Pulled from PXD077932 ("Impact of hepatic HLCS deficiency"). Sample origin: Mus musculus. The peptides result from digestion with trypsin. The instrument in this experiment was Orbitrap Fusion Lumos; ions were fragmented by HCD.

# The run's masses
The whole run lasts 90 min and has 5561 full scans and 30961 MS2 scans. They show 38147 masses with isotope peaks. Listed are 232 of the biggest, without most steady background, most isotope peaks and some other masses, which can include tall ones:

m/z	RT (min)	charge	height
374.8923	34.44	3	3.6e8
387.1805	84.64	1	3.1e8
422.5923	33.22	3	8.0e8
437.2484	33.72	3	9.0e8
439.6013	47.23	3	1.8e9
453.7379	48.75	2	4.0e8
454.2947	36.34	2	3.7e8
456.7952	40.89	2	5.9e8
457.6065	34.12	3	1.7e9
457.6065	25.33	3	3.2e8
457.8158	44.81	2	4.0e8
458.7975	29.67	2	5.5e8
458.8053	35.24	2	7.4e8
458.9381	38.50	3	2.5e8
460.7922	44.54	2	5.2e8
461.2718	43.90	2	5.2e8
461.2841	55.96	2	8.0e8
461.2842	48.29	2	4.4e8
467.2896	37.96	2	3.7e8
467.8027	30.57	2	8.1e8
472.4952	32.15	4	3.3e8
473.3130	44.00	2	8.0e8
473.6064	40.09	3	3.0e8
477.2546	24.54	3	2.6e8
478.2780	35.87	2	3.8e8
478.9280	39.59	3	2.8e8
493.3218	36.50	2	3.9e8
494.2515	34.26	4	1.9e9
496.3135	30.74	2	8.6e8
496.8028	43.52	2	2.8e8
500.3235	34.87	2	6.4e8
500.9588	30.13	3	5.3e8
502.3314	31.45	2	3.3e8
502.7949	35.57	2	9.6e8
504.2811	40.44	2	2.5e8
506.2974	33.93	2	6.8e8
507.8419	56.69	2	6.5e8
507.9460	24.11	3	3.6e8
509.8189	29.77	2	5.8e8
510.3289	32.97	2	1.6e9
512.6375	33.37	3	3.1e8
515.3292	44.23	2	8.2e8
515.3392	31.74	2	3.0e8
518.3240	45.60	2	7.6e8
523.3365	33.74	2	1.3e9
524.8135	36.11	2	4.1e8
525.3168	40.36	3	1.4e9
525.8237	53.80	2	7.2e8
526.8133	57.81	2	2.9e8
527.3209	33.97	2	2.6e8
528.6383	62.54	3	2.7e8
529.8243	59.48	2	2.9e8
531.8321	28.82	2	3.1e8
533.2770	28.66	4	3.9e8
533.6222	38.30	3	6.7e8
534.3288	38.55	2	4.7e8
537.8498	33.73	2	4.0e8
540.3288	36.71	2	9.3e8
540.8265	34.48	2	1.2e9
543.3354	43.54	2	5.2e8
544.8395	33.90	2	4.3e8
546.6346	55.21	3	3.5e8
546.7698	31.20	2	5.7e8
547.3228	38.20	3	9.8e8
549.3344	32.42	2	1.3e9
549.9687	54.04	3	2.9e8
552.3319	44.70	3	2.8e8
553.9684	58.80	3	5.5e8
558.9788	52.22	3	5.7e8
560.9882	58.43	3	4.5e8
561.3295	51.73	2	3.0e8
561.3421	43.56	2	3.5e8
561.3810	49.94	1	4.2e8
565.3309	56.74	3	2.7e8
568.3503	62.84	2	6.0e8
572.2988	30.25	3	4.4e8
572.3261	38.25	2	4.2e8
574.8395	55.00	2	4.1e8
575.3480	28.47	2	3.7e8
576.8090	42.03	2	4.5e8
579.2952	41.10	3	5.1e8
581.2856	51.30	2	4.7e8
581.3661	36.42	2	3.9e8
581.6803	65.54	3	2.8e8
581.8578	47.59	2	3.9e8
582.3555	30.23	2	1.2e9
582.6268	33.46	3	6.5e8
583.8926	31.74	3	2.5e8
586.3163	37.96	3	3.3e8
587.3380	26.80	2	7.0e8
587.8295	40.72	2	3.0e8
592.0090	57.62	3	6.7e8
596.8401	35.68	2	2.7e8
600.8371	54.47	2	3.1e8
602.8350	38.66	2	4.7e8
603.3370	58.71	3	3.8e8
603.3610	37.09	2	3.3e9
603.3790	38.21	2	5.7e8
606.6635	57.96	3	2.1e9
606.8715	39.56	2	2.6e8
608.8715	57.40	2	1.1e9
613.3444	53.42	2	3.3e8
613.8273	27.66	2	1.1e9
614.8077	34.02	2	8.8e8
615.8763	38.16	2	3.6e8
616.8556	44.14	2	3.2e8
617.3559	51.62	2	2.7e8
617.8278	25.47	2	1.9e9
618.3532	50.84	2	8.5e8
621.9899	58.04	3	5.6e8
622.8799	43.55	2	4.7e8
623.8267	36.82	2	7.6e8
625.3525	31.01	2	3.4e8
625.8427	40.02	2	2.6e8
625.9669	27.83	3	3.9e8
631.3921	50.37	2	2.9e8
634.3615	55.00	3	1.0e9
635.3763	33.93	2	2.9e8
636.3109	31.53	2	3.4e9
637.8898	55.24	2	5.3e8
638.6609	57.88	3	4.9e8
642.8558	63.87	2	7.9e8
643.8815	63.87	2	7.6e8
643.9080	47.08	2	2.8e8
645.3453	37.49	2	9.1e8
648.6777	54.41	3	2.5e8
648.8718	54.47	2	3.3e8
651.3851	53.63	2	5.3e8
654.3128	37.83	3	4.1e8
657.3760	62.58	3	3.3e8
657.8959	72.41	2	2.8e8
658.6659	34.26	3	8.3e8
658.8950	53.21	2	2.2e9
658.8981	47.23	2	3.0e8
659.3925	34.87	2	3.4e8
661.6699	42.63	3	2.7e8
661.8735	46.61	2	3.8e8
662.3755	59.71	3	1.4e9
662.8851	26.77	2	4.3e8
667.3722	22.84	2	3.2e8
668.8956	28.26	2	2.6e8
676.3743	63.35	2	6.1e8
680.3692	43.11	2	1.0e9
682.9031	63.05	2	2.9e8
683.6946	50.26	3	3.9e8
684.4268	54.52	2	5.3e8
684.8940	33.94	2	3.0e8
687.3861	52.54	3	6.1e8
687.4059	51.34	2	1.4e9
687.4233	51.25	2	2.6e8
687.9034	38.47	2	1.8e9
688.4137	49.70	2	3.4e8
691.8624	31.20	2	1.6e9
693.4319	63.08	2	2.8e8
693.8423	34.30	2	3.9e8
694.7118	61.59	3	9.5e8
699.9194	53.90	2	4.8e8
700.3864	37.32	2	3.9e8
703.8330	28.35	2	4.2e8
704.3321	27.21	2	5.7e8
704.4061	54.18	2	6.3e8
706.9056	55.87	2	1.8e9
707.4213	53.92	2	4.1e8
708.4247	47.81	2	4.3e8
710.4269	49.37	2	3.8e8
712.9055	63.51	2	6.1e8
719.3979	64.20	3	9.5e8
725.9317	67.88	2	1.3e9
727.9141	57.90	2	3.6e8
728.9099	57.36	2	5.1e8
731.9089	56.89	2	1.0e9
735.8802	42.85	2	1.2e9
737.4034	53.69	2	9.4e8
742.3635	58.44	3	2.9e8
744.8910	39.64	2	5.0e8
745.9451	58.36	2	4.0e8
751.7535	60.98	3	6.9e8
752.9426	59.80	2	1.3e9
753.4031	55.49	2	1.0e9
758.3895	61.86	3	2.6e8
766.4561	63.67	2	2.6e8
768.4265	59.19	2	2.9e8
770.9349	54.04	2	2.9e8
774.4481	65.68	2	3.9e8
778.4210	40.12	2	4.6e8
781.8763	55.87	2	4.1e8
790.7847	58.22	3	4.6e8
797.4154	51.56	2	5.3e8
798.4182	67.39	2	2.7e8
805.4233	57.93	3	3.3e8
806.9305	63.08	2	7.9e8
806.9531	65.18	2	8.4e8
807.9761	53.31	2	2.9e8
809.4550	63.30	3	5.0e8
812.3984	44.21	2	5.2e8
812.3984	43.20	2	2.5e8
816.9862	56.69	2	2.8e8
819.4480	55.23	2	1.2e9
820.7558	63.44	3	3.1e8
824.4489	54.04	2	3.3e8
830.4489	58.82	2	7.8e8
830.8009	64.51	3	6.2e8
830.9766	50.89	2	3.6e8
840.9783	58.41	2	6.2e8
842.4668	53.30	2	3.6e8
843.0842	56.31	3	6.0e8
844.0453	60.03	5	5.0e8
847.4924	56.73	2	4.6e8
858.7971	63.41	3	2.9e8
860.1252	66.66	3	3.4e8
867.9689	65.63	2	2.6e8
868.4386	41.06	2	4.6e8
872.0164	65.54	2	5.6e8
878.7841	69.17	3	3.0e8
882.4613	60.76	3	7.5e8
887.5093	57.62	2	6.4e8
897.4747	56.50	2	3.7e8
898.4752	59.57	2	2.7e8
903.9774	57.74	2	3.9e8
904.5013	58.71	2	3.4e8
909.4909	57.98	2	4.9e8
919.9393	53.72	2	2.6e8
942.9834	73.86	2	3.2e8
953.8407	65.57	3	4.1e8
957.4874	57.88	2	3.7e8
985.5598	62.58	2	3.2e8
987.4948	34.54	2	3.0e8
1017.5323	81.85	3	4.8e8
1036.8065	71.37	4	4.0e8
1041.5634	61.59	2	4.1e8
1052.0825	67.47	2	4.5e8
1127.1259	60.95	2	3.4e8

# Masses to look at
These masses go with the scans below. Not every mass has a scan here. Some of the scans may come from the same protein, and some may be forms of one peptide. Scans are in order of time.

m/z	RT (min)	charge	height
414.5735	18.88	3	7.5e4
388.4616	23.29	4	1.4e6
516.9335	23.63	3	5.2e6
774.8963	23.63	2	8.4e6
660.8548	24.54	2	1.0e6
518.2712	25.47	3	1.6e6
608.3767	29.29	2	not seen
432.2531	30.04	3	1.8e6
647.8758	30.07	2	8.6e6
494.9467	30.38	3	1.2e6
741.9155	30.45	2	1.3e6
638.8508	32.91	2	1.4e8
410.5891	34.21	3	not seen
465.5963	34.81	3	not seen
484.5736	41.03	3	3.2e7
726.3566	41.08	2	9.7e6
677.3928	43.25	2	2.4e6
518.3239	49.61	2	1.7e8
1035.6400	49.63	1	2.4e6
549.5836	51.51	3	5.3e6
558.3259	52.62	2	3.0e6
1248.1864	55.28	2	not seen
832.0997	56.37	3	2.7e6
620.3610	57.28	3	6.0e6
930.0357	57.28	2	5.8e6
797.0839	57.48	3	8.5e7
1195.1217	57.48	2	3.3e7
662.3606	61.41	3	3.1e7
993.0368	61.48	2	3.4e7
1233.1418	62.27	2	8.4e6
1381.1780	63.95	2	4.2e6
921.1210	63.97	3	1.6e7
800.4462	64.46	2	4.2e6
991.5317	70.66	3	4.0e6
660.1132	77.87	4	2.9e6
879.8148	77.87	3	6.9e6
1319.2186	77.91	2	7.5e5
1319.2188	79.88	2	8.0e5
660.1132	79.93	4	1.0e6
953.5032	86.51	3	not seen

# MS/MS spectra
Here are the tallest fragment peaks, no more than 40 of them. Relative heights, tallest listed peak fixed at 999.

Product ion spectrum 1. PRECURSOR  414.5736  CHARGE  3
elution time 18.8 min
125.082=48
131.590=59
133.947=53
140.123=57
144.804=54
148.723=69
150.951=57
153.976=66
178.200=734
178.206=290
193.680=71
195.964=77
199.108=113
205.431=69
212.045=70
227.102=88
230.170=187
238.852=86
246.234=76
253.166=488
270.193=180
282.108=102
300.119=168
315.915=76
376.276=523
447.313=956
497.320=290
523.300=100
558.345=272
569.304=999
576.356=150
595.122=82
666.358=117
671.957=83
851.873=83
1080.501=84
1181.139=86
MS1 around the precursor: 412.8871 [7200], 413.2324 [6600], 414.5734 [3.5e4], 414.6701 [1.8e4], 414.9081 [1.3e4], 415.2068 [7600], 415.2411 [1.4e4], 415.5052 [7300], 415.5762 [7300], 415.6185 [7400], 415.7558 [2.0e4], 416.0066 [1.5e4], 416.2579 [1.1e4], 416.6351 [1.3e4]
Peaks accounted for: 569.30 is b5, 447.31 is y2, 376.28 is y1, 253.17 is b2-NH3, 558.35 is y3-H2O, 230.17 is whole tag, 270.19 is b2, 300.12 is int PSD, 576.36 is y3, 666.36 is b6, 199.11 is int PE-CO, 282.11 is int PSD-H2O, 227.10 is int PE
Match: LRPSDPEAK[TMT6plex]
Match confidence: 99%

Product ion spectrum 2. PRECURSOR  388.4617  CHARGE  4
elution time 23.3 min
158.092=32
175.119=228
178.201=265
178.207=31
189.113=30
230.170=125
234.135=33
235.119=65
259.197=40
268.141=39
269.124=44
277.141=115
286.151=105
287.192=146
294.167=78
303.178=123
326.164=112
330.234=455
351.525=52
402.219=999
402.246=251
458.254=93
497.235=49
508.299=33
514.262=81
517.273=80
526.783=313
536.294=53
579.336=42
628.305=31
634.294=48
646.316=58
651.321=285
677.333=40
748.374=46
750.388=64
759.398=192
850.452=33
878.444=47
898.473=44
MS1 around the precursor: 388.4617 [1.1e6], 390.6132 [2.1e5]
Peaks accounted for: 402.22 is b2, 526.78 is y8^2+, 402.25 is y3, 175.12 is y1, 759.40 is y6, 287.19 is b1, 230.17 is whole tag, 303.18 is y2, 286.15 is y2-NH3, 458.25 is y7^2+, 514.26 is int RLED, 517.27 is y4, 294.17 is int HR, 235.12 is int PH, 646.32 is y5, 536.29 is int HRLE, 351.53 is y8^3+, 748.37 is int PHRLED, 898.47 is y7-NH3, 259.20 is a1, 158.09 is y1-NH3, 628.31 is y5-H2O
Match: [TMT6plex]-GDPHRLEDVQR
Match confidence: 99%

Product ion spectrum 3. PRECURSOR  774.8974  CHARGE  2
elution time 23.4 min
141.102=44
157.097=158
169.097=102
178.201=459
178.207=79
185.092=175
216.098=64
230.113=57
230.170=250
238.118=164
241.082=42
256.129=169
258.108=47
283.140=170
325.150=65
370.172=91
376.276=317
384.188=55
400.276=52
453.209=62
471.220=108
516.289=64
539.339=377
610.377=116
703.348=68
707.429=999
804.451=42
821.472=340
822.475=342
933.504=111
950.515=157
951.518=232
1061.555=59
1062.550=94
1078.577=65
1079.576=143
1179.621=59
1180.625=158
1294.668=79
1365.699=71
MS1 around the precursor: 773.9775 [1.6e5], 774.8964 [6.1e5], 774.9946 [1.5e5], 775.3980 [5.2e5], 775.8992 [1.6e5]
Peaks accounted for: 707.43 is y4, 539.34 is y2, 822.48 is y5 isotope, 821.47 is y5, 376.28 is y1, 230.17 is whole tag, 185.09 is b2, 283.14 is int PAN, 256.13 is b3, 238.12 is b3-H2O, 157.10 is a2, 950.52 is y6, 610.38 is y3, 471.22 is b5, 169.10 is int PA, 370.17 is b4, 1078.58 is y7, 216.10 is int NT, 453.21 is b5-H2O, 1061.56 is y7-NH3, 1179.62 is y8, 230.11 is int TQ, 384.19 is int PANT, 258.11 is int QE, 141.10 is int PA-CO, 804.45 is y5-NH3
Match: SPANTQENPAYK[TMT6plex]
Match confidence: 99%

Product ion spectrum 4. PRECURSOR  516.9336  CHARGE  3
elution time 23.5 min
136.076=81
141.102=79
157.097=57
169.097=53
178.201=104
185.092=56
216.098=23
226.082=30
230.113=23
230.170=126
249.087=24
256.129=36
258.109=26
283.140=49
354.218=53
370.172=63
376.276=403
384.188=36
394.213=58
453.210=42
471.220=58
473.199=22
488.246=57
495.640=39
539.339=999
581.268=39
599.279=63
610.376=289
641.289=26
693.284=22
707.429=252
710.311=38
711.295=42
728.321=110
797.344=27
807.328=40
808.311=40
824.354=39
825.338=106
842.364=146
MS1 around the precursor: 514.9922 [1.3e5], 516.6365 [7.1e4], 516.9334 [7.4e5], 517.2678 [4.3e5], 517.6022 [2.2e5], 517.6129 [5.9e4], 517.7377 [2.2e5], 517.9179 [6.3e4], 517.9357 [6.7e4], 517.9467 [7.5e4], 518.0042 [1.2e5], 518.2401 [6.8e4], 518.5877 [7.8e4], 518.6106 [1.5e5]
The same neutral mass as scan 3, in a different charge state and at about the same time. Shared peaks include scan 3's b2, b3, b4, b5, y1, y2, y3 and y4.
Peaks accounted for: 539.34 is y2, 376.28 is y1, 610.38 is y3, 707.43 is y4, 842.36 is b8, 230.17 is whole tag, 728.32 is b7, 825.34 is b8-NH3, 136.08 is immonium Y, 141.10 is int PA-CO, 370.17 is b4, 599.28 is b6, 471.22 is b5, 157.10 is a2, 185.09 is b2, 354.22 is y4^2+, 169.10 is int PA, 283.14 is int PAN, 453.21 is b5-H2O, 711.30 is b7-NH3, 581.27 is b6-H2O, 824.35 is b8-H2O, 710.31 is b7-H2O, 256.13 is b3, 384.19 is int PANT, 641.29 is int PANTQE, 258.11 is int QE, 230.11 is int TQ, 216.10 is int NT, 473.20 is int NTQE
Match: SPANTQENPAYK[TMT6plex]
Match confidence: 99%

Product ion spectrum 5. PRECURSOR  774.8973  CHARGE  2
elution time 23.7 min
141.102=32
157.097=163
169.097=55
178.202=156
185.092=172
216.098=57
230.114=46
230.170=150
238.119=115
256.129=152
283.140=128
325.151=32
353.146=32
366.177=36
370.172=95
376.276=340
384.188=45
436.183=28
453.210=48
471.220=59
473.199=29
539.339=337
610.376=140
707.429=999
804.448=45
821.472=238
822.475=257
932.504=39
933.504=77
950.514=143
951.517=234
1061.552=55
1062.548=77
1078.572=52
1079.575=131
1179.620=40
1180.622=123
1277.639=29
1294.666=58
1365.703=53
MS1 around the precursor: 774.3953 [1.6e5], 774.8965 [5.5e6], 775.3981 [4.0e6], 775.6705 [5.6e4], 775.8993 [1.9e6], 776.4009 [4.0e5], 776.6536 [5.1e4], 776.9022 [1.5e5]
The same precursor as scan 3 and at about the same time. Recurring here: scan 3's y1, y2, y3, y4, y5, y6, y7 and y8.
Peaks accounted for: 707.43 is y4, 376.28 is y1, 539.34 is y2, 821.47 is y5, 185.09 is b2, 157.10 is a2, 256.13 is b3, 230.17 is whole tag, 950.51 is y6, 610.38 is y3, 283.14 is int PAN, 238.12 is b3-H2O, 370.17 is b4, 471.22 is b5, 216.10 is int NT, 1061.55 is y7-NH3, 169.10 is int PA, 1078.57 is y7, 453.21 is b5-H2O, 230.11 is int TQ, 384.19 is int PANT, 804.45 is y5-NH3, 1179.62 is y8, 932.50 is y6-H2O, 353.15 is b4-NH3, 141.10 is int PA-CO, 473.20 is int NTQE
Match: SPANTQENPAYK[TMT6plex]
Match confidence: 99%

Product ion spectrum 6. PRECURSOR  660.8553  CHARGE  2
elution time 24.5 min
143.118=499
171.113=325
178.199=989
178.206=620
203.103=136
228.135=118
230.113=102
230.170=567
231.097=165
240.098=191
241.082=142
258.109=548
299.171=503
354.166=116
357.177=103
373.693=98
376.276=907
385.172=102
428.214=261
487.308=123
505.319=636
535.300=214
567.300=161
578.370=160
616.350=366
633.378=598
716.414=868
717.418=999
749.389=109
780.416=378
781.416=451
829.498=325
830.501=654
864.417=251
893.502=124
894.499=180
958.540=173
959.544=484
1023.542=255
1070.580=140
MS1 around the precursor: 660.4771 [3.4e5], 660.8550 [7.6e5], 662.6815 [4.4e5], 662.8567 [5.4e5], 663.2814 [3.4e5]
Peaks accounted for: 376.28 is y1, 716.41 is y4-CH4SO, 505.32 is y2, 633.38 is y3, 230.17 is whole tag, 299.17 is b3, 143.12 is a2, 780.42 is y4, 616.35 is y3-NH3, 171.11 is b2, 829.50 is y5-CH4SO, 428.21 is b4, 958.54 is y6-CH4SO, 893.50 is y5, 487.31 is y2-H2O, 357.18 is int VQE
Match: AVQEIM[Oxidation]QEK[TMT6plex]
Match confidence: 99%

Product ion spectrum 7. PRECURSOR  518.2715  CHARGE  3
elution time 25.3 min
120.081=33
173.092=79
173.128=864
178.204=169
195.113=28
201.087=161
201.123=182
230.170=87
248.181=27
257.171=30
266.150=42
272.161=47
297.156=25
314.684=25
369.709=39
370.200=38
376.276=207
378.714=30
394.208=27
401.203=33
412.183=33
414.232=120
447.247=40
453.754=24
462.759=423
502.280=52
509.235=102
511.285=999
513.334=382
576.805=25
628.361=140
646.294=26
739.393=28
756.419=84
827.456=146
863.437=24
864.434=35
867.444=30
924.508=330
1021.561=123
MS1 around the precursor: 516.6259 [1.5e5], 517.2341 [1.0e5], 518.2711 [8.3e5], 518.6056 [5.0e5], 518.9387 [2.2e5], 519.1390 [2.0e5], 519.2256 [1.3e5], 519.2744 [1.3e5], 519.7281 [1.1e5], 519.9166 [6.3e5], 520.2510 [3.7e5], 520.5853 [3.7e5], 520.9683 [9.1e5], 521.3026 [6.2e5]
Peaks accounted for: 511.29 is y7^2+, 173.13 is a2, 462.76 is y6^2+, 513.33 is y2, 924.51 is y6, 376.28 is y1, 201.12 is b2, 201.09 is int AE, 827.46 is y5, 628.36 is y3, 1021.56 is y7, 414.23 is y5^2+, 509.24 is int PPAQD, 230.17 is whole tag, 756.42 is y4, 173.09 is int AE-CO, 502.28 is y7-H2O^2+, 272.16 is b3, 266.15 is int PPA, 369.71 is y4-H2O^2+, 370.20 is y4-NH3^2+, 401.20 is b4, 412.18 is int PAQD, 378.71 is y4^2+, 257.17 is y2^2+, 195.11 is int PP, 739.39 is y4-NH3, 394.21 is int PPAQ, 646.29 is int PPAQDH, 297.16 is int PAQ, 314.68 is y3^2+, 576.81 is y8^2+, 453.75 is y6-H2O^2+
Match: TVAEMPPAQDHK[TMT6plex]
Match confidence: 99%

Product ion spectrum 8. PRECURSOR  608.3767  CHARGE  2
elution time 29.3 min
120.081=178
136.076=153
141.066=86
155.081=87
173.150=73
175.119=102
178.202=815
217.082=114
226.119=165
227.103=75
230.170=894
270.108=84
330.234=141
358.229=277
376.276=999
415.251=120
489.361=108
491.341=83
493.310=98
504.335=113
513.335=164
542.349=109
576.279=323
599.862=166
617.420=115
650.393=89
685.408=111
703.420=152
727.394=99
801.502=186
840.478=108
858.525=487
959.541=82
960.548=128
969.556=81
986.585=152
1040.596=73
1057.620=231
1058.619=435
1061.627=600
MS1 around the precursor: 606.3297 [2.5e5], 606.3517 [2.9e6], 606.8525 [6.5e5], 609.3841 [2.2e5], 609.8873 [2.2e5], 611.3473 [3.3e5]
Peaks accounted for: 376.28 is y1, 230.17 is whole tag, 858.53 is y6, 358.23 is b1, 801.50 is y5, 599.86 is p-NH3^2+, 330.23 is a1, 415.25 is b2, 617.42 is y3, 489.36 is y2, 840.48 is b6, 727.39 is b5
Match: [TMT6plex]-QGPSQLK[TMT6plex]
Match confidence: 95%

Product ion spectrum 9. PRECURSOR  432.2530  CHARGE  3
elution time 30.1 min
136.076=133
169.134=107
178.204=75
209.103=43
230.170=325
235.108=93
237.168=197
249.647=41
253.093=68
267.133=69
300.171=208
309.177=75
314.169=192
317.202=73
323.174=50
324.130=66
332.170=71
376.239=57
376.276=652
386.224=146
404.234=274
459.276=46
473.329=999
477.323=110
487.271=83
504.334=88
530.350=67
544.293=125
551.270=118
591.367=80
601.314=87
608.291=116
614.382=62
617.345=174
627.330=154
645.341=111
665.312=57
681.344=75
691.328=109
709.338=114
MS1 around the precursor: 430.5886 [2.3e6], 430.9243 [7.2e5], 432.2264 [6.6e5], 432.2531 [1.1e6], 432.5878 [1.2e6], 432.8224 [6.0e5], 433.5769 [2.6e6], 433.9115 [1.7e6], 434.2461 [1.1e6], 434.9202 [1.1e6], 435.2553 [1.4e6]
Peaks accounted for: 473.33 is y2, 376.28 is y1, 230.17 is whole tag, 404.23 is b2, 237.17 is y2^2+, 386.22 is b2-H2O, 544.29 is b4-CH4SO, 551.27 is b3, 608.29 is b4, 709.34 is b5, 645.34 is b5-CH4SO, 691.33 is b5-H2O, 487.27 is b3-CH4SO, 681.34 is a5, 317.20 is b1, 376.24 is a2
Match: [TMT6plex]-SSM[Oxidation]GTLPK[TMT6plex]
Match confidence: 99%

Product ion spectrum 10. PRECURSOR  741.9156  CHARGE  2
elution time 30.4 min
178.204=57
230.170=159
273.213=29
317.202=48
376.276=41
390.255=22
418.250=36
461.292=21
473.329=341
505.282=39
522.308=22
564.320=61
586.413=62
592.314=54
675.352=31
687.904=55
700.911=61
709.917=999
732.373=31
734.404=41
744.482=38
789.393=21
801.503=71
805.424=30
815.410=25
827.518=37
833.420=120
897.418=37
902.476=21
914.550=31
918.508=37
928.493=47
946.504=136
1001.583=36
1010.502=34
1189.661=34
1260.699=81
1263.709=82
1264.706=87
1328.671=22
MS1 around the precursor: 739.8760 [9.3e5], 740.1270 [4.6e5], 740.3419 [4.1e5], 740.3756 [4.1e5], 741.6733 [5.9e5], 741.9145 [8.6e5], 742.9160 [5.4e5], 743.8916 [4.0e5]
Relative to scan 9, this peptide measures about 188.08 Da heavier. Shared peaks include scan 9's b1, y1 and y2. Moved by the same mass: scan 9's b2 to 592.31 (b4 here), b5 to 897.42 (b7 here).
Peaks accounted for: 709.92 is p-CH4SO^2+, 473.33 is y2, 230.17 is whole tag, 946.50 is b8-CH4SO, 833.42 is b7-CH4SO, 586.41 is y3, 564.32 is a4, 592.31 is b4, 317.20 is b1, 376.28 is y1, 505.28 is b3, 744.48 is y5, 827.52 is y6-CH4SO, 897.42 is b7, 1001.58 is y8-CH4SO, 418.25 is b2, 1010.50 is b8, 914.55 is y7-CH4SO, 732.37 is b6-CH4SO, 675.35 is b5-CH4SO, 390.26 is a2
Match: [TMT6plex]-STSSM[Oxidation]GTLPK[TMT6plex]
Match confidence: 99%

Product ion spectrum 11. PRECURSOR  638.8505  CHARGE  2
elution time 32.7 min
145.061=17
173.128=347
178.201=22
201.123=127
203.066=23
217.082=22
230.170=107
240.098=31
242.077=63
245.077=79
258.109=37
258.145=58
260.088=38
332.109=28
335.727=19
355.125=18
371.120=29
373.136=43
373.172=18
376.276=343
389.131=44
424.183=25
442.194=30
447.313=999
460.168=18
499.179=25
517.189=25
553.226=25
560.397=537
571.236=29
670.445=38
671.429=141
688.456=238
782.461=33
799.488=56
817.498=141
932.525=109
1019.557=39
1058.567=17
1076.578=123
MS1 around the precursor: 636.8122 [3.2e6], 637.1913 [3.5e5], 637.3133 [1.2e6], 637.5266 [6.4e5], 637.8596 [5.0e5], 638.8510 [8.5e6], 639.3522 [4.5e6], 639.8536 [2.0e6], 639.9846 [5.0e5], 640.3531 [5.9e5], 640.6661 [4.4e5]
Peaks accounted for: 447.31 is y2, 560.40 is y3, 173.13 is a2, 376.28 is y1, 688.46 is y4, 671.43 is y4-NH3, 817.50 is y5, 201.12 is b2, 1076.58 is y8, 932.53 is y6, 230.17 is whole tag, 245.08 is int DE, 242.08 is int GSD-H2O, 258.15 is b3, 799.49 is y5-H2O, 389.13 is int GSDE, 373.14 is int DEQ, 1019.56 is y7, 260.09 is int GSD, 670.45 is y4-H2O, 258.11 is int EQ, 240.10 is int EQ-H2O, 442.19 is b5-H2O, 571.24 is b6-H2O, 332.11 is int SDE, 203.07 is int SD, 217.08 is int DE-CO, 373.17 is int LGSD, 355.13 is int DEQ-H2O, 460.17 is int SDEQ, 1058.57 is y8-H2O, 145.06 is int GS
Match: SLGSDEQIAK[TMT6plex]
Match confidence: 99%

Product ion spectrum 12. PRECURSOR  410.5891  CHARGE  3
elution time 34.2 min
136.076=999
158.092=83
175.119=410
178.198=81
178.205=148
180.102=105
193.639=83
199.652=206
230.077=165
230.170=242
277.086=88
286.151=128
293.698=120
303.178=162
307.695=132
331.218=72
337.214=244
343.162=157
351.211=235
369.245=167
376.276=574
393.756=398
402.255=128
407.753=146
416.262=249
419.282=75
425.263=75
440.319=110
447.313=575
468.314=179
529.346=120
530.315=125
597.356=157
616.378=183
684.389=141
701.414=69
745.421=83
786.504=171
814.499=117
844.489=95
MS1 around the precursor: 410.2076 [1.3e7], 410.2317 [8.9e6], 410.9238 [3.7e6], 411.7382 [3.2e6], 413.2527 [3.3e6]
Peaks accounted for: 175.12 is y1, 416.26 is y3, 230.17 is whole tag, 351.21 is b4^2+, 616.38 is y5, 468.31 is b2-NH3, 786.50 is a5, 303.18 is y2, 597.36 is b3-NH3, 407.75 is b5^2+, 684.39 is b4-NH3, 307.70 is b3^2+, 286.15 is y2-NH3, 529.35 is y4, 814.50 is b5, 844.49 is y7, 745.42 is y6, 193.64 is b1^2+, 158.09 is y1-NH3, 701.41 is b4
Match: [TMT6plex]-RVESLIQR
Match confidence: 99%

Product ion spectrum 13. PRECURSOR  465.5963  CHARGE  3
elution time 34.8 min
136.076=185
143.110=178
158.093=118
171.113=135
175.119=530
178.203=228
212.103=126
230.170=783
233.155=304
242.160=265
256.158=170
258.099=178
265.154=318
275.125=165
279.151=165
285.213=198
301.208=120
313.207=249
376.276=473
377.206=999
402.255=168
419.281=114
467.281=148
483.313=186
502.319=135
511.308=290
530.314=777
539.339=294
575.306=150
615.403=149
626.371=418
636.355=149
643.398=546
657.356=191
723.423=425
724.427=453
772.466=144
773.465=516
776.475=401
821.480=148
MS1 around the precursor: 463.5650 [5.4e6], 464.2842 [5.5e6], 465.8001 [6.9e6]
Peaks accounted for: 377.21 is b1, 230.17 is whole tag, 376.28 is y1, 723.42 is y4, 626.37 is y3, 539.34 is y2, 511.31 is b3-CH4SO, 136.08 is immonium Y, 575.31 is b3
Match: [TMT6plex]-M[Oxidation]PTPPSYK[TMT6plex]
Match confidence: 99%

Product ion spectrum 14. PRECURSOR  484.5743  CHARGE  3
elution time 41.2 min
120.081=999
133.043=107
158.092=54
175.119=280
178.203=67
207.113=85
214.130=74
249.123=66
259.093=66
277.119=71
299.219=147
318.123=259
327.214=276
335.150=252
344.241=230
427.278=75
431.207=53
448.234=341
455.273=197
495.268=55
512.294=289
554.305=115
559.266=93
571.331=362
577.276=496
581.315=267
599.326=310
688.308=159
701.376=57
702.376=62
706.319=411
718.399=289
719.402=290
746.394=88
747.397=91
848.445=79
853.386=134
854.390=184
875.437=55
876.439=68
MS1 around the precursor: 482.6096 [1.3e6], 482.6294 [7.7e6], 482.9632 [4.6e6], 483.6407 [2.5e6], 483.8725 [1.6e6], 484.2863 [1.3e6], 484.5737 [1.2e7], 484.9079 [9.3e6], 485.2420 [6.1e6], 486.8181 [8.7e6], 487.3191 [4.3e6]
Peaks accounted for: 120.08 is immonium F, 577.28 is y4, 706.32 is y5, 571.33 is a6, 448.23 is y3, 599.33 is b6, 512.29 is b5, 718.40 is a7, 175.12 is y1, 327.21 is b3, 581.32 is b6-H2O, 318.12 is y2-NH3, 335.15 is y2, 455.27 is b4, 688.31 is y5-H2O, 299.22 is a3, 853.39 is y6, 133.04 is immonium C(cam), 559.27 is y4-H2O, 746.39 is b7, 427.28 is a4, 214.13 is b2, 277.12 is int FE, 259.09 is int EE, 249.12 is int FE-CO, 495.27 is b5-NH3, 875.44 is b8, 158.09 is y1-NH3, 431.21 is y3-NH3
Match: RGLQGSFEELC[Carbamidomethyl]R
Match confidence: 99%

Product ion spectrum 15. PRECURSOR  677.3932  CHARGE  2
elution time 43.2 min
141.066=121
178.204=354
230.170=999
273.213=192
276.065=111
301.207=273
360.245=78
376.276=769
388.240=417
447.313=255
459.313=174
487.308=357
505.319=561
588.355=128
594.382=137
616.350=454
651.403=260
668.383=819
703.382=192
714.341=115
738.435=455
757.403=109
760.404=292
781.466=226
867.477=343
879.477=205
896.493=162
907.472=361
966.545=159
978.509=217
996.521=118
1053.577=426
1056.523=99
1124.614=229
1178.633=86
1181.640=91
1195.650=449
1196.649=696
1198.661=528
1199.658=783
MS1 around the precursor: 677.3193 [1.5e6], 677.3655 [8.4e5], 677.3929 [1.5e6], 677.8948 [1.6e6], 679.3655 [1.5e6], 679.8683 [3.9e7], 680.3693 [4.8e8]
Peaks accounted for: 230.17 is whole tag, 668.38 is p-H2O^2+, 376.28 is y1, 738.44 is y5, 616.35 is b4, 1053.58 is y8, 388.24 is b2, 907.47 is b7, 487.31 is b3, 867.48 is y6, 760.40 is b6, 301.21 is b1, 651.40 is y4, 447.31 is y2, 978.51 is b8, 879.48 is a7, 273.21 is a1, 703.38 is b5, 459.31 is a3, 966.55 is y7, 594.38 is y3, 588.36 is a4, 360.25 is a2
Match: [TMT6plex]-ASVESGFAK[TMT6plex]
Match confidence: 99%

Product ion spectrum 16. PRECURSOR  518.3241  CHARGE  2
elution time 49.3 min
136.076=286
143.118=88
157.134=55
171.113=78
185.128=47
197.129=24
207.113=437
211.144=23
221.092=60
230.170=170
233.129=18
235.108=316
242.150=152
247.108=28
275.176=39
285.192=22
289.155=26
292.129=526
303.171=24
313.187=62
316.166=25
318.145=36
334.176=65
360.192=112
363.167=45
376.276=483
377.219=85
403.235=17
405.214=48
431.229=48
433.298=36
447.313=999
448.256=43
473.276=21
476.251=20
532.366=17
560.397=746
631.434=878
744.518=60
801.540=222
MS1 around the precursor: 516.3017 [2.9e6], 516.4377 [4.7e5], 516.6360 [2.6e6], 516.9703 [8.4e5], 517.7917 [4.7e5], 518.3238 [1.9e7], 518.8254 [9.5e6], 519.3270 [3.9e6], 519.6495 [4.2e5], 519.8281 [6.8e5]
Peaks accounted for: 447.31 is y2, 631.43 is y4, 560.40 is y3, 292.13 is b3, 376.28 is y1, 207.11 is a2, 235.11 is b2, 136.08 is immonium Y, 801.54 is y6, 230.17 is whole tag, 242.15 is int GLA, 143.12 is int GL-CO, 377.22 is a4, 171.11 is int GL, 334.18 is int YGL, 221.09 is int YG, 744.52 is y5, 157.13 is int LA-CO, 405.21 is b4, 185.13 is int LA, 448.26 is a5, 476.25 is b5
Match: AYGLALAK[TMT6plex]
Match confidence: 99%

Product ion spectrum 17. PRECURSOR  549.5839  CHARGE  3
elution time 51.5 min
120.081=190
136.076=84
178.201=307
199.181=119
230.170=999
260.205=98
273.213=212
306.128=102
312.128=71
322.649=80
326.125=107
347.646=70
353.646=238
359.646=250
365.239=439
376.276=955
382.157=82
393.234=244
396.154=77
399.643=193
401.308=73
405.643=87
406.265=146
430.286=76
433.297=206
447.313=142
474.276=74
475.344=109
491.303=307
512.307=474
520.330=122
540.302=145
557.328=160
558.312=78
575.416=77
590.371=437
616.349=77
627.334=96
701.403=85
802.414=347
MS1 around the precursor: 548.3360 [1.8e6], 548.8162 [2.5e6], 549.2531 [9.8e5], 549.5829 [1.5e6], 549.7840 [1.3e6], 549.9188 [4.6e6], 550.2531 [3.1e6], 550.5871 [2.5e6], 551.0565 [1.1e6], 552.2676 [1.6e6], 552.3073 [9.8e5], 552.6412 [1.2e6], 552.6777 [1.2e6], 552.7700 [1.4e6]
Peaks accounted for: no assignments
Match: none found

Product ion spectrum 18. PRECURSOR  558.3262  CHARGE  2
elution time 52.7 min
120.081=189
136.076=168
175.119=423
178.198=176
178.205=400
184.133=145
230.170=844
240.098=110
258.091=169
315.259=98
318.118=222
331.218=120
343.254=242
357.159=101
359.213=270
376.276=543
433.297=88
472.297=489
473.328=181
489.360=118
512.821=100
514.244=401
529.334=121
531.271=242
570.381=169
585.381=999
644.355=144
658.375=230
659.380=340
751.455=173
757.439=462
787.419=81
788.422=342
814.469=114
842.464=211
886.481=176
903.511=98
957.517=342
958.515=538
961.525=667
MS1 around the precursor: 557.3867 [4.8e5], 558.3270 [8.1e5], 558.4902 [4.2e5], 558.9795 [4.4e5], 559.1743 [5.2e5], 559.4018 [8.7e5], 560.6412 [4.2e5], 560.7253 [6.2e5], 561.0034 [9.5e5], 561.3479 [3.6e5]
Peaks accounted for: 585.38 is b3, 230.17 is whole tag, 472.30 is b2, 757.44 is y6, 175.12 is y1, 514.24 is y4-NH3, 359.21 is b1, 531.27 is y4, 842.46 is b5, 644.36 is y5, 331.22 is a1, 814.47 is a5, 357.16 is int PC[Carbamidomethyl]V
Match: [TMT6plex]-ELLPC[Carbamidomethyl]VR
Match confidence: 98%

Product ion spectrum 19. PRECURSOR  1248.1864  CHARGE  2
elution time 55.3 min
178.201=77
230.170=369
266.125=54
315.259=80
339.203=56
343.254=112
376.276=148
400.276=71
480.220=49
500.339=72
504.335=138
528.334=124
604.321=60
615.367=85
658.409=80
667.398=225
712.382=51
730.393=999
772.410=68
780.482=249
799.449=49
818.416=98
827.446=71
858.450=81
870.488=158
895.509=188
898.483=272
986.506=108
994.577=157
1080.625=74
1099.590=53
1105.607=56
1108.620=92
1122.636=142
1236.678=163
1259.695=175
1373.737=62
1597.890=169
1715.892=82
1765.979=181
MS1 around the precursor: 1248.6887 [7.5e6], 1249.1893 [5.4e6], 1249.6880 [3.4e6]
Peaks accounted for: 730.39 is b5, 230.17 is whole tag, 898.48 is b7, 780.48 is y4, 667.40 is y3, 895.51 is y5, 1765.98 is y13, 1259.70 is y8, 1597.89 is y11, 1236.68 is b10, 870.49 is a7, 994.58 is y6, 376.28 is y1, 1122.64 is y7, 504.34 is y2, 528.33 is b3, 343.25 is b1, 1108.62 is b9, 615.37 is b4, 1715.89 is b14, 858.45 is b14^2+, 315.26 is a1, 1080.63 is a9, 500.34 is a3, 400.28 is b2, 827.45 is b6, 1373.74 is b11, 604.32 is int PLQHQ, 1105.61 is y7-NH3, 339.20 is int PLQ, 266.13 is int QH, 712.38 is b5-H2O, 480.22 is int HQVD, 799.45 is y11^2+
Match: [TMT6plex]-LGQSDPAPLQHQVDIYQK[TMT6plex]
Match confidence: 99%

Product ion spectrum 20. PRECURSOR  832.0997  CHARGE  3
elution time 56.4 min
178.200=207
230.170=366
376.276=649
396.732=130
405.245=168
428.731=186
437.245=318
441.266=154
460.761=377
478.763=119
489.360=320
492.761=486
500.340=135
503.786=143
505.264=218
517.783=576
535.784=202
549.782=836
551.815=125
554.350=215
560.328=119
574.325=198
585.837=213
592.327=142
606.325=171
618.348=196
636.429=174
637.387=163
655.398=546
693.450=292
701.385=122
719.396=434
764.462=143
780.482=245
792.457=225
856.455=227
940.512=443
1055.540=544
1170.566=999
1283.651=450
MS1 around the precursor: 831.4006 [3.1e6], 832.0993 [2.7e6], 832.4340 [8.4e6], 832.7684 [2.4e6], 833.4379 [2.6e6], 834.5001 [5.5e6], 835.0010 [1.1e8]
Peaks accounted for: 1170.57 is y8, 549.78 is b8^2+, 376.28 is y1, 655.40 is b5-CH4SO, 1055.54 is y7, 492.76 is b7^2+, 1283.65 is y9, 940.51 is y6, 719.40 is b5, 230.17 is whole tag, 489.36 is y2, 693.45 is y4, 780.48 is y5, 856.46 is b6, 792.46 is b6-CH4SO, 505.26 is b3, 554.35 is b4-CH4SO, 618.35 is b4, 428.73 is b6^2+, 636.43 is y3, 606.33 is b9^2+, 441.27 is b3-CH4SO, 701.39 is b5-H2O
Match: [TMT6plex]-GAM[Oxidation]ITHQNIIN[Deamidated]DC[Carbamidomethyl]SGFIK[TMT6plex]
Match confidence: 99%

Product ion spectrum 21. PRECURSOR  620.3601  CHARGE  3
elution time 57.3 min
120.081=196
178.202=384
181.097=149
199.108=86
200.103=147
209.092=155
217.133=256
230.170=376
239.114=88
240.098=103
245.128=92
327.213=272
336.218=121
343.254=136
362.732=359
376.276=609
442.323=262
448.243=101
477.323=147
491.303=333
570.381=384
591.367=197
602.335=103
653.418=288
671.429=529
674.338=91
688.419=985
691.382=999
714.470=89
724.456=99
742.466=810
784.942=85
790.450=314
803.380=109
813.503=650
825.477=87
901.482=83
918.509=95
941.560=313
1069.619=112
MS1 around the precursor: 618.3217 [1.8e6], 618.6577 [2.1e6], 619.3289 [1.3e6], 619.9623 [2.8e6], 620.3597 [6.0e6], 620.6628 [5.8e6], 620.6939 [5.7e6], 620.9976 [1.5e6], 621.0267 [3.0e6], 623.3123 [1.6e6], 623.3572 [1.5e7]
Peaks accounted for: 691.38 is y4, 742.47 is b5, 813.50 is b6, 376.28 is y1, 671.43 is b4, 570.38 is b3, 230.17 is whole tag, 491.30 is y2, 790.45 is y5, 941.56 is b7, 653.42 is b4-H2O, 442.32 is b2, 200.10 is int AQ, 343.25 is b1, 1069.62 is b8, 602.34 is y3-H2O, 724.46 is b5-H2O, 918.51 is y6, 714.47 is a5, 901.48 is y6-NH3
Match: [TMT6plex]-LVQTAAQQVAEDK[TMT6plex]
Match confidence: 99%

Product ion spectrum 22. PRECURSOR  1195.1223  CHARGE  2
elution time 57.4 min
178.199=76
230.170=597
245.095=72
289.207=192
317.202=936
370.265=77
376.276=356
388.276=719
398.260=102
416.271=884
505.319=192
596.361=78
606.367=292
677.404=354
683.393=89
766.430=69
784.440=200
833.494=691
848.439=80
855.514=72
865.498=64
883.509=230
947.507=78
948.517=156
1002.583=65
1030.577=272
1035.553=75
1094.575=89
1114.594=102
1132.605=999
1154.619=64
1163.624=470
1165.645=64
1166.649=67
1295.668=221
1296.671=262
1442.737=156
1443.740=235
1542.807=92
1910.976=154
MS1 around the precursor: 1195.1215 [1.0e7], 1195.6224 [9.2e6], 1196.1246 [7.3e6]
Peaks accounted for: 1132.61 is y9, 317.20 is b1, 416.27 is b2, 388.28 is a2, 833.49 is y6, 230.17 is whole tag, 376.28 is y1, 677.40 is y4, 606.37 is y3, 1030.58 is b8-CH4SO, 1296.67 is y10 isotope, 1443.74 is y11 isotope, 883.51 is b7-CH4SO, 1295.67 is y10, 784.44 is b6-CH4SO, 289.21 is a1, 505.32 is y2, 948.52 is y7, 1442.74 is y11, 398.26 is b2-H2O, 1114.59 is y9-H2O, 1094.58 is b8, 683.39 is b5-CH4SO, 848.44 is b6, 947.51 is b7, 596.36 is b4-CH4SO, 1035.55 is y8, 245.10 is int PM[Oxidation]
Match: [TMT6plex]-SVPM[Oxidation]STVFYPSDGVATEK[TMT6plex]
Match confidence: 99%

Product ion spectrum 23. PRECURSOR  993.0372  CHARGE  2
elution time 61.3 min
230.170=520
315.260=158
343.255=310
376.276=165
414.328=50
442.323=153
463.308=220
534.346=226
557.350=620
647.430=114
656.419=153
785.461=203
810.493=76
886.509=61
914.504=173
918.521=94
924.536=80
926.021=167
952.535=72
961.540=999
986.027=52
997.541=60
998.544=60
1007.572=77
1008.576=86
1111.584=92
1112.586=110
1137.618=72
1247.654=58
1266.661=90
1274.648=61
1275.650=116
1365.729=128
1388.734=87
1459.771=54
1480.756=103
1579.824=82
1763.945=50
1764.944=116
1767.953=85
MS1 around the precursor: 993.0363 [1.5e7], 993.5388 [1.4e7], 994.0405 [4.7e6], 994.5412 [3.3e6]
Peaks accounted for: 557.35 is b3, 230.17 is whole tag, 343.26 is b1, 534.35 is y3, 463.31 is y2, 785.46 is b5, 914.50 is b6, 376.28 is y1, 315.26 is a1, 442.32 is b2, 656.42 is b4, 647.43 is y4, 1112.59 is b8-CH4SO isotope, 1111.58 is b8-CH4SO, 1008.58 is y7-CH4SO isotope, 924.54 is y6, 1007.57 is y7-CH4SO, 810.49 is y5, 886.51 is a6, 1274.65 is b9-CH4SO, 998.54 is b7-CH4SO isotope, 997.54 is b7-CH4SO, 414.33 is a2
Match: [TMT6plex]-LVDVEEM[Oxidation]NYLASK[TMT6plex]
Match confidence: 99%

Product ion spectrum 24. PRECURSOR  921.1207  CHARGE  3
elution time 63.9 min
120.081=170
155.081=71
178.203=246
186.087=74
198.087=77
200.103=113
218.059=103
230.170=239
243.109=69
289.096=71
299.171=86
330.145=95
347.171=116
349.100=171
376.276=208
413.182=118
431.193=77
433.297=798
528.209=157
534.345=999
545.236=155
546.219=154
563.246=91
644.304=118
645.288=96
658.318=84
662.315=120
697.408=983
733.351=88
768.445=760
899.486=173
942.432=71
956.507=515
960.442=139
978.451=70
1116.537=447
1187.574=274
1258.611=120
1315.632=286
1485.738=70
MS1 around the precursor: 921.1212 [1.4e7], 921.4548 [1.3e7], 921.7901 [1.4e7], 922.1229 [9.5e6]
Peaks accounted for: 534.35 is y3, 697.41 is y4, 433.30 is y2, 768.45 is y5, 956.51 is y7, 1116.54 is y8, 1315.63 is y11, 1187.57 is y9, 230.17 is whole tag, 376.28 is y1, 899.49 is y6, 349.10 is int C[Carbamidomethyl]GM, 120.08 is immonium F, 545.24 is b5-H2O, 546.22 is b5-NH3, 960.44 is b10-H2O, 1258.61 is y10, 662.32 is b6, 644.30 is b6-H2O, 347.17 is b3, 200.10 is b2, 218.06 is int C[Carbamidomethyl]G, 645.29 is b6-NH3, 330.15 is b3-NH3, 563.25 is b5, 733.35 is b7, 299.17 is int LGQ, 658.32 is y11^2+, 431.19 is b4-NH3, 186.09 is int GQ, 289.10 is int AC[Carbamidomethyl]G, 978.45 is b10, 1485.74 is y13, 243.11 is int GQG
Match: QAFTDVATGSLGQGLGAAC[Carbamidomethyl]GMAYTGK[TMT6plex]
Match confidence: 99%

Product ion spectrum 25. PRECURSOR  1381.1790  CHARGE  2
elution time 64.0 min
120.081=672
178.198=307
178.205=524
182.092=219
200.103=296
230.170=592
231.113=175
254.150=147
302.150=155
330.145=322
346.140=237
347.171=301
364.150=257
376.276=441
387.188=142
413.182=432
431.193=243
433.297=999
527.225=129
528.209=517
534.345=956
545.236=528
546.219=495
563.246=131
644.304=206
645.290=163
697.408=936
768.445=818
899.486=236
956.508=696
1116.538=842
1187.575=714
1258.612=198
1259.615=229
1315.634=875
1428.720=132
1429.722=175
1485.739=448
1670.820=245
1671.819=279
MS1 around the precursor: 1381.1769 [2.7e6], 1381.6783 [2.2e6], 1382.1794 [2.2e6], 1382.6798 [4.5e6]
Same neutral mass as scan 24, in a different charge state and at about the same time. Shared peaks include that scan's y5, y6, y7, y8, y9, y10, y11 and y13.
Peaks accounted for: 433.30 is y2, 534.35 is y3, 697.41 is y4, 1315.63 is y11, 1116.54 is y8, 768.45 is y5, 1187.58 is y9, 956.51 is y7, 120.08 is immonium F, 230.17 is whole tag, 545.24 is b5-H2O, 546.22 is b5-NH3, 1485.74 is y13, 376.28 is y1, 330.15 is b3-NH3, 347.17 is b3, 200.10 is b2, 1671.82 is y15 isotope, 364.15 is int FTD, 1670.82 is y15, 431.19 is b4-NH3, 346.14 is int FTD-H2O, 899.49 is y6, 1259.62 is y10 isotope, 182.09 is b2-H2O, 644.30 is b6-H2O, 1258.61 is y10, 1429.72 is y12 isotope, 645.29 is b6-NH3, 387.19 is int TDVA, 1428.72 is y12, 563.25 is b5
Match: QAFTDVATGSLGQGLGAAC[Carbamidomethyl]GMAYTGK[TMT6plex]
Match confidence: 99%

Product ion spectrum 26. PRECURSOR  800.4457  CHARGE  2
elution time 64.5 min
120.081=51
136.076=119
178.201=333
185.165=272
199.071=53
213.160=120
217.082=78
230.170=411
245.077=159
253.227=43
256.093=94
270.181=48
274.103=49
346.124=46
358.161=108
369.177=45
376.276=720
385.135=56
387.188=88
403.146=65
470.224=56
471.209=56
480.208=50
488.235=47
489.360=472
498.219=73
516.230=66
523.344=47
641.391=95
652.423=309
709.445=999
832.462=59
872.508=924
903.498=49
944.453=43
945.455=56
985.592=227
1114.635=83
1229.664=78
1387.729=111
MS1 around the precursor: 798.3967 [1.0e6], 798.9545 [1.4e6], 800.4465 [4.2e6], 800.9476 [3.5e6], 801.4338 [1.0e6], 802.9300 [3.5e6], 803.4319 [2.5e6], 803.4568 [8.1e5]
Peaks accounted for: 709.45 is y4, 872.51 is y5, 376.28 is y1, 489.36 is y2, 230.17 is whole tag, 652.42 is y3, 185.17 is a2, 985.59 is y6, 245.08 is int DE, 213.16 is b2, 136.08 is immonium Y, 1387.73 is y10, 358.16 is int DEL, 256.09 is int GTD-H2O, 387.19 is int LGTD, 1114.64 is y7, 217.08 is int TD, 1229.66 is y8, 403.15 is int GTDE, 199.07 is int TD-H2O, 274.10 is int GTD, 270.18 is b3, 346.12 is int TDE
Match: VLGTDELYGYLK[TMT6plex]
Match confidence: 99%

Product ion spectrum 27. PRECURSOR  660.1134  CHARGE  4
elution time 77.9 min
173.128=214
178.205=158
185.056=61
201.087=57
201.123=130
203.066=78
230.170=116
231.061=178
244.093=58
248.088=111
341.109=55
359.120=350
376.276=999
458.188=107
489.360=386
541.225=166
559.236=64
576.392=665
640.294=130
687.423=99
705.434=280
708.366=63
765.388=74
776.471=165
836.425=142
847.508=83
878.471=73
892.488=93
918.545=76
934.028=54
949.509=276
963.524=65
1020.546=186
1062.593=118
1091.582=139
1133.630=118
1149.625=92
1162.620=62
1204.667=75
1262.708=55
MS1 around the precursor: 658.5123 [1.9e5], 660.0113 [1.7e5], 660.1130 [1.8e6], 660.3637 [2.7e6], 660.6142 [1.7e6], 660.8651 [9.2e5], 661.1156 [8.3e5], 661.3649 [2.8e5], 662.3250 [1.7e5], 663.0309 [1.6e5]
Peaks accounted for: 376.28 is y1, 576.39 is y3, 489.36 is y2, 359.12 is b3, 705.43 is y4, 173.13 is int VT-CO, 231.06 is b2, 541.23 is b5-H2O, 776.47 is y5, 640.29 is b6-H2O, 201.12 is int VT, 230.17 is whole tag, 458.19 is b4, 687.42 is y4-H2O, 847.51 is y6, 203.07 is a2, 918.55 is y7, 559.24 is b5, 244.09 is int DQ, 201.09 is int EA, 341.11 is b3-H2O, 934.03 is y17^2+
Match: DDQVTVIGAGVTLHEALAAAESLK[TMT6plex]
Match confidence: 99%

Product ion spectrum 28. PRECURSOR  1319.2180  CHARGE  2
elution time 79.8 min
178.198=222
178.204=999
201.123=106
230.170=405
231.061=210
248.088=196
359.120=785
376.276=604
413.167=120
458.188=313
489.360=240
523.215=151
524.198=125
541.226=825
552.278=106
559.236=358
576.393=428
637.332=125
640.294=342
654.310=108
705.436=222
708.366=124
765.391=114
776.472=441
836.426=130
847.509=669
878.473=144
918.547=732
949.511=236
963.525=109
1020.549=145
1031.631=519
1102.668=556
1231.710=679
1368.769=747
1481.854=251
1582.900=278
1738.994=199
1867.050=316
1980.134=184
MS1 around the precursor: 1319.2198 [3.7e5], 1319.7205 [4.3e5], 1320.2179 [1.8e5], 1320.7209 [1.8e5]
The same neutral mass as scan 27, in a different charge state, but 2 min later. Recurring here: scan 27's b5, y1, y2, y3, y4, y5, y6 and y7.
Peaks accounted for: 541.23 is b5-H2O, 359.12 is b3, 1368.77 is y11, 918.55 is y7, 1231.71 is y10, 847.51 is y6, 376.28 is y1, 1102.67 is y9, 1031.63 is y8, 776.47 is y5, 576.39 is y3, 230.17 is whole tag, 559.24 is b5, 640.29 is b6-H2O, 1867.05 is y17, 458.19 is b4, 1582.90 is y13, 1481.85 is y12, 489.36 is y2, 705.44 is y4, 231.06 is b2, 1738.99 is y15, 1980.13 is y18, 201.12 is int VT
Match: DDQVTVIGAGVTLHEALAAAESLK[TMT6plex]
Match confidence: 99%

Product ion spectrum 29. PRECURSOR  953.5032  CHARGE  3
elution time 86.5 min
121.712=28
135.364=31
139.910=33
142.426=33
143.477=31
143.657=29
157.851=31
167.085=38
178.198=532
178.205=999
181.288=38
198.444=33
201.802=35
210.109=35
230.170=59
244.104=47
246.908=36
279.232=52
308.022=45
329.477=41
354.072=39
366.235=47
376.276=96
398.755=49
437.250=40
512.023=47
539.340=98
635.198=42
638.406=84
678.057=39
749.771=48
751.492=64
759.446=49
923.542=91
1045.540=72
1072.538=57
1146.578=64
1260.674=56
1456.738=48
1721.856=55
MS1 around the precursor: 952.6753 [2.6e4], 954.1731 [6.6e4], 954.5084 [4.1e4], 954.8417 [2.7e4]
Peaks accounted for: no assignments
Match: not identified
Part of the spectrum fits: [TMT6plex]-SVTELNGDTITNTM[Oxidation]TLGDIVYK[TMT6plex]/3 at m/z 953.84, with 376.28 is y1, 539.34 is y2, 638.41 is y3, 751.49 is y4, 759.45 is b5, 923.54 is y6, 1045.54 is b8, 1146.58 is b9

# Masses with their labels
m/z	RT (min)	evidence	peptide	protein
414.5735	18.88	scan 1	LRPSDPEAK[TMT6plex]	Acox2
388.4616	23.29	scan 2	[TMT6plex]-GDPHRLEDVQR	Gna12
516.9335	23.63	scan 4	SPANTQENPAYK[TMT6plex]	Acox2
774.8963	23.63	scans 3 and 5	SPANTQENPAYK[TMT6plex]	Acox2
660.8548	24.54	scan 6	AVQEIM[Oxidation]QEK[TMT6plex]	Gart
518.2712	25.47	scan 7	TVAEMPPAQDHK[TMT6plex]	Gart
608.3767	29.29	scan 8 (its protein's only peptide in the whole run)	[TMT6plex]-QGPSQLK[TMT6plex]	Wdfy3 (rests on one peptide)
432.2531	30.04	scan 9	[TMT6plex]-SSM[Oxidation]GTLPK[TMT6plex]	Hmgcl
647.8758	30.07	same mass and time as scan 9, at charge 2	[TMT6plex]-SSM[Oxidation]GTLPK[TMT6plex]	Hmgcl
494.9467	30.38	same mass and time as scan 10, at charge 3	[TMT6plex]-STSSM[Oxidation]GTLPK[TMT6plex]	Hmgcl
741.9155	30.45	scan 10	[TMT6plex]-STSSM[Oxidation]GTLPK[TMT6plex]	Hmgcl
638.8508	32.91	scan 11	SLGSDEQIAK[TMT6plex]	Acox2
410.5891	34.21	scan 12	[TMT6plex]-RVESLIQR	Acox2
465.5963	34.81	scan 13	[TMT6plex]-M[Oxidation]PTPPSYK[TMT6plex]	Tkt
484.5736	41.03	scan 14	RGLQGSFEELC[Carbamidomethyl]R	Acsl1
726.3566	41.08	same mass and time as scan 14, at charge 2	RGLQGSFEELC[Carbamidomethyl]R	Acsl1
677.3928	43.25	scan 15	[TMT6plex]-ASVESGFAK[TMT6plex]	Aifm2
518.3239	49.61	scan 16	AYGLALAK[TMT6plex]	Tkt (or a close relative)
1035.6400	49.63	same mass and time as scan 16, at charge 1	AYGLALAK[TMT6plex]	Tkt (or a close relative)
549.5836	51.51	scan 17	unlabelled	-
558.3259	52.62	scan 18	[TMT6plex]-ELLPC[Carbamidomethyl]VR	Aifm2
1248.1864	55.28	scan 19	[TMT6plex]-LGQSDPAPLQHQVDIYQK[TMT6plex]	Tkt
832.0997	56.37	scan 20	[TMT6plex]-GAM[Oxidation]ITHQNIIN[Deamidated]DC[Carbamidomethyl]SGFIK[TMT6plex]	Acsl1
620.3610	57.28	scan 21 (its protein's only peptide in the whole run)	[TMT6plex]-LVQTAAQQVAEDK[TMT6plex]	Hikeshi (rests on one peptide)
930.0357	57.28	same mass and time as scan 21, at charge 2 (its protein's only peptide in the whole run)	[TMT6plex]-LVQTAAQQVAEDK[TMT6plex]	Hikeshi (rests on one peptide)
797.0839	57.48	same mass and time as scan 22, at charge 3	[TMT6plex]-SVPM[Oxidation]STVFYPSDGVATEK[TMT6plex]	Tkt
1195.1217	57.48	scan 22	[TMT6plex]-SVPM[Oxidation]STVFYPSDGVATEK[TMT6plex]	Tkt
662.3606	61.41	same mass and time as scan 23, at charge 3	[TMT6plex]-LVDVEEM[Oxidation]NYLASK[TMT6plex]	Acsl1
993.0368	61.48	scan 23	[TMT6plex]-LVDVEEM[Oxidation]NYLASK[TMT6plex]	Acsl1
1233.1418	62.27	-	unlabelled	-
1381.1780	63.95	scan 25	QAFTDVATGSLGQGLGAAC[Carbamidomethyl]GMAYTGK[TMT6plex]	Tkt
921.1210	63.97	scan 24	QAFTDVATGSLGQGLGAAC[Carbamidomethyl]GMAYTGK[TMT6plex]	Tkt
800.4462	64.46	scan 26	VLGTDELYGYLK[TMT6plex]	Csnk2a2
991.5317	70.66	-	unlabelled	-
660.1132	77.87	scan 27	DDQVTVIGAGVTLHEALAAAESLK[TMT6plex]	Tkt
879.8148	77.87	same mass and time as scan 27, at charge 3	DDQVTVIGAGVTLHEALAAAESLK[TMT6plex]	Tkt
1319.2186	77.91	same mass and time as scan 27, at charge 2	DDQVTVIGAGVTLHEALAAAESLK[TMT6plex]	Tkt
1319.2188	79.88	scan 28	DDQVTVIGAGVTLHEALAAAESLK[TMT6plex]	Tkt
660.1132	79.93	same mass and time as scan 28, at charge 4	DDQVTVIGAGVTLHEALAAAESLK[TMT6plex]	Tkt
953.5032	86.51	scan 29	unlabelled	-

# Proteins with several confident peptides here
- Scans 1, 3, 4, 5, 11 and 12: 4 peptides of Peroxisomal acyl-coenzyme A oxidase 2 (Acox2, Q9QXD1). These scans cover residues 52-59, 128-137, 328-336 and 656-667 of its 681 residues.
- Scans 6 and 7: 2 peptides of Trifunctional purine biosynthetic protein adenosine-3 (Gart, Q64737). These scans cover residues 170-178 and 208-219 of its 1010 residues.
- Scans 9 and 10: 2 peptides of Hydroxymethylglutaryl-CoA lyase, mitochondrial (Hmgcl, P38060). These scans cover residues 22-31 of its 325 residues.
- Scans 13, 16, 19, 22, 24, 25, 27 and 28: 6 peptides of Transketolase (Tkt, P40142). These scans cover residues 115-140, 187-204, 303-310, 320-327, 439-456 and 500-523 of its 623 residues. 1 of the peptides could also come from a close relative.
- Scans 14, 20 and 23: 3 peptides of Long-chain-fatty-acid--CoA ligase 1 (Acsl1, P41216). These scans cover residues 286-303, 492-504 and 616-627 of its 699 residues.
- Scans 15 and 18: 2 peptides of Ferroptosis suppressor protein 1 (Aifm2, Q8BUE4). These scans cover residues 55-63 and 183-189 of its 373 residues.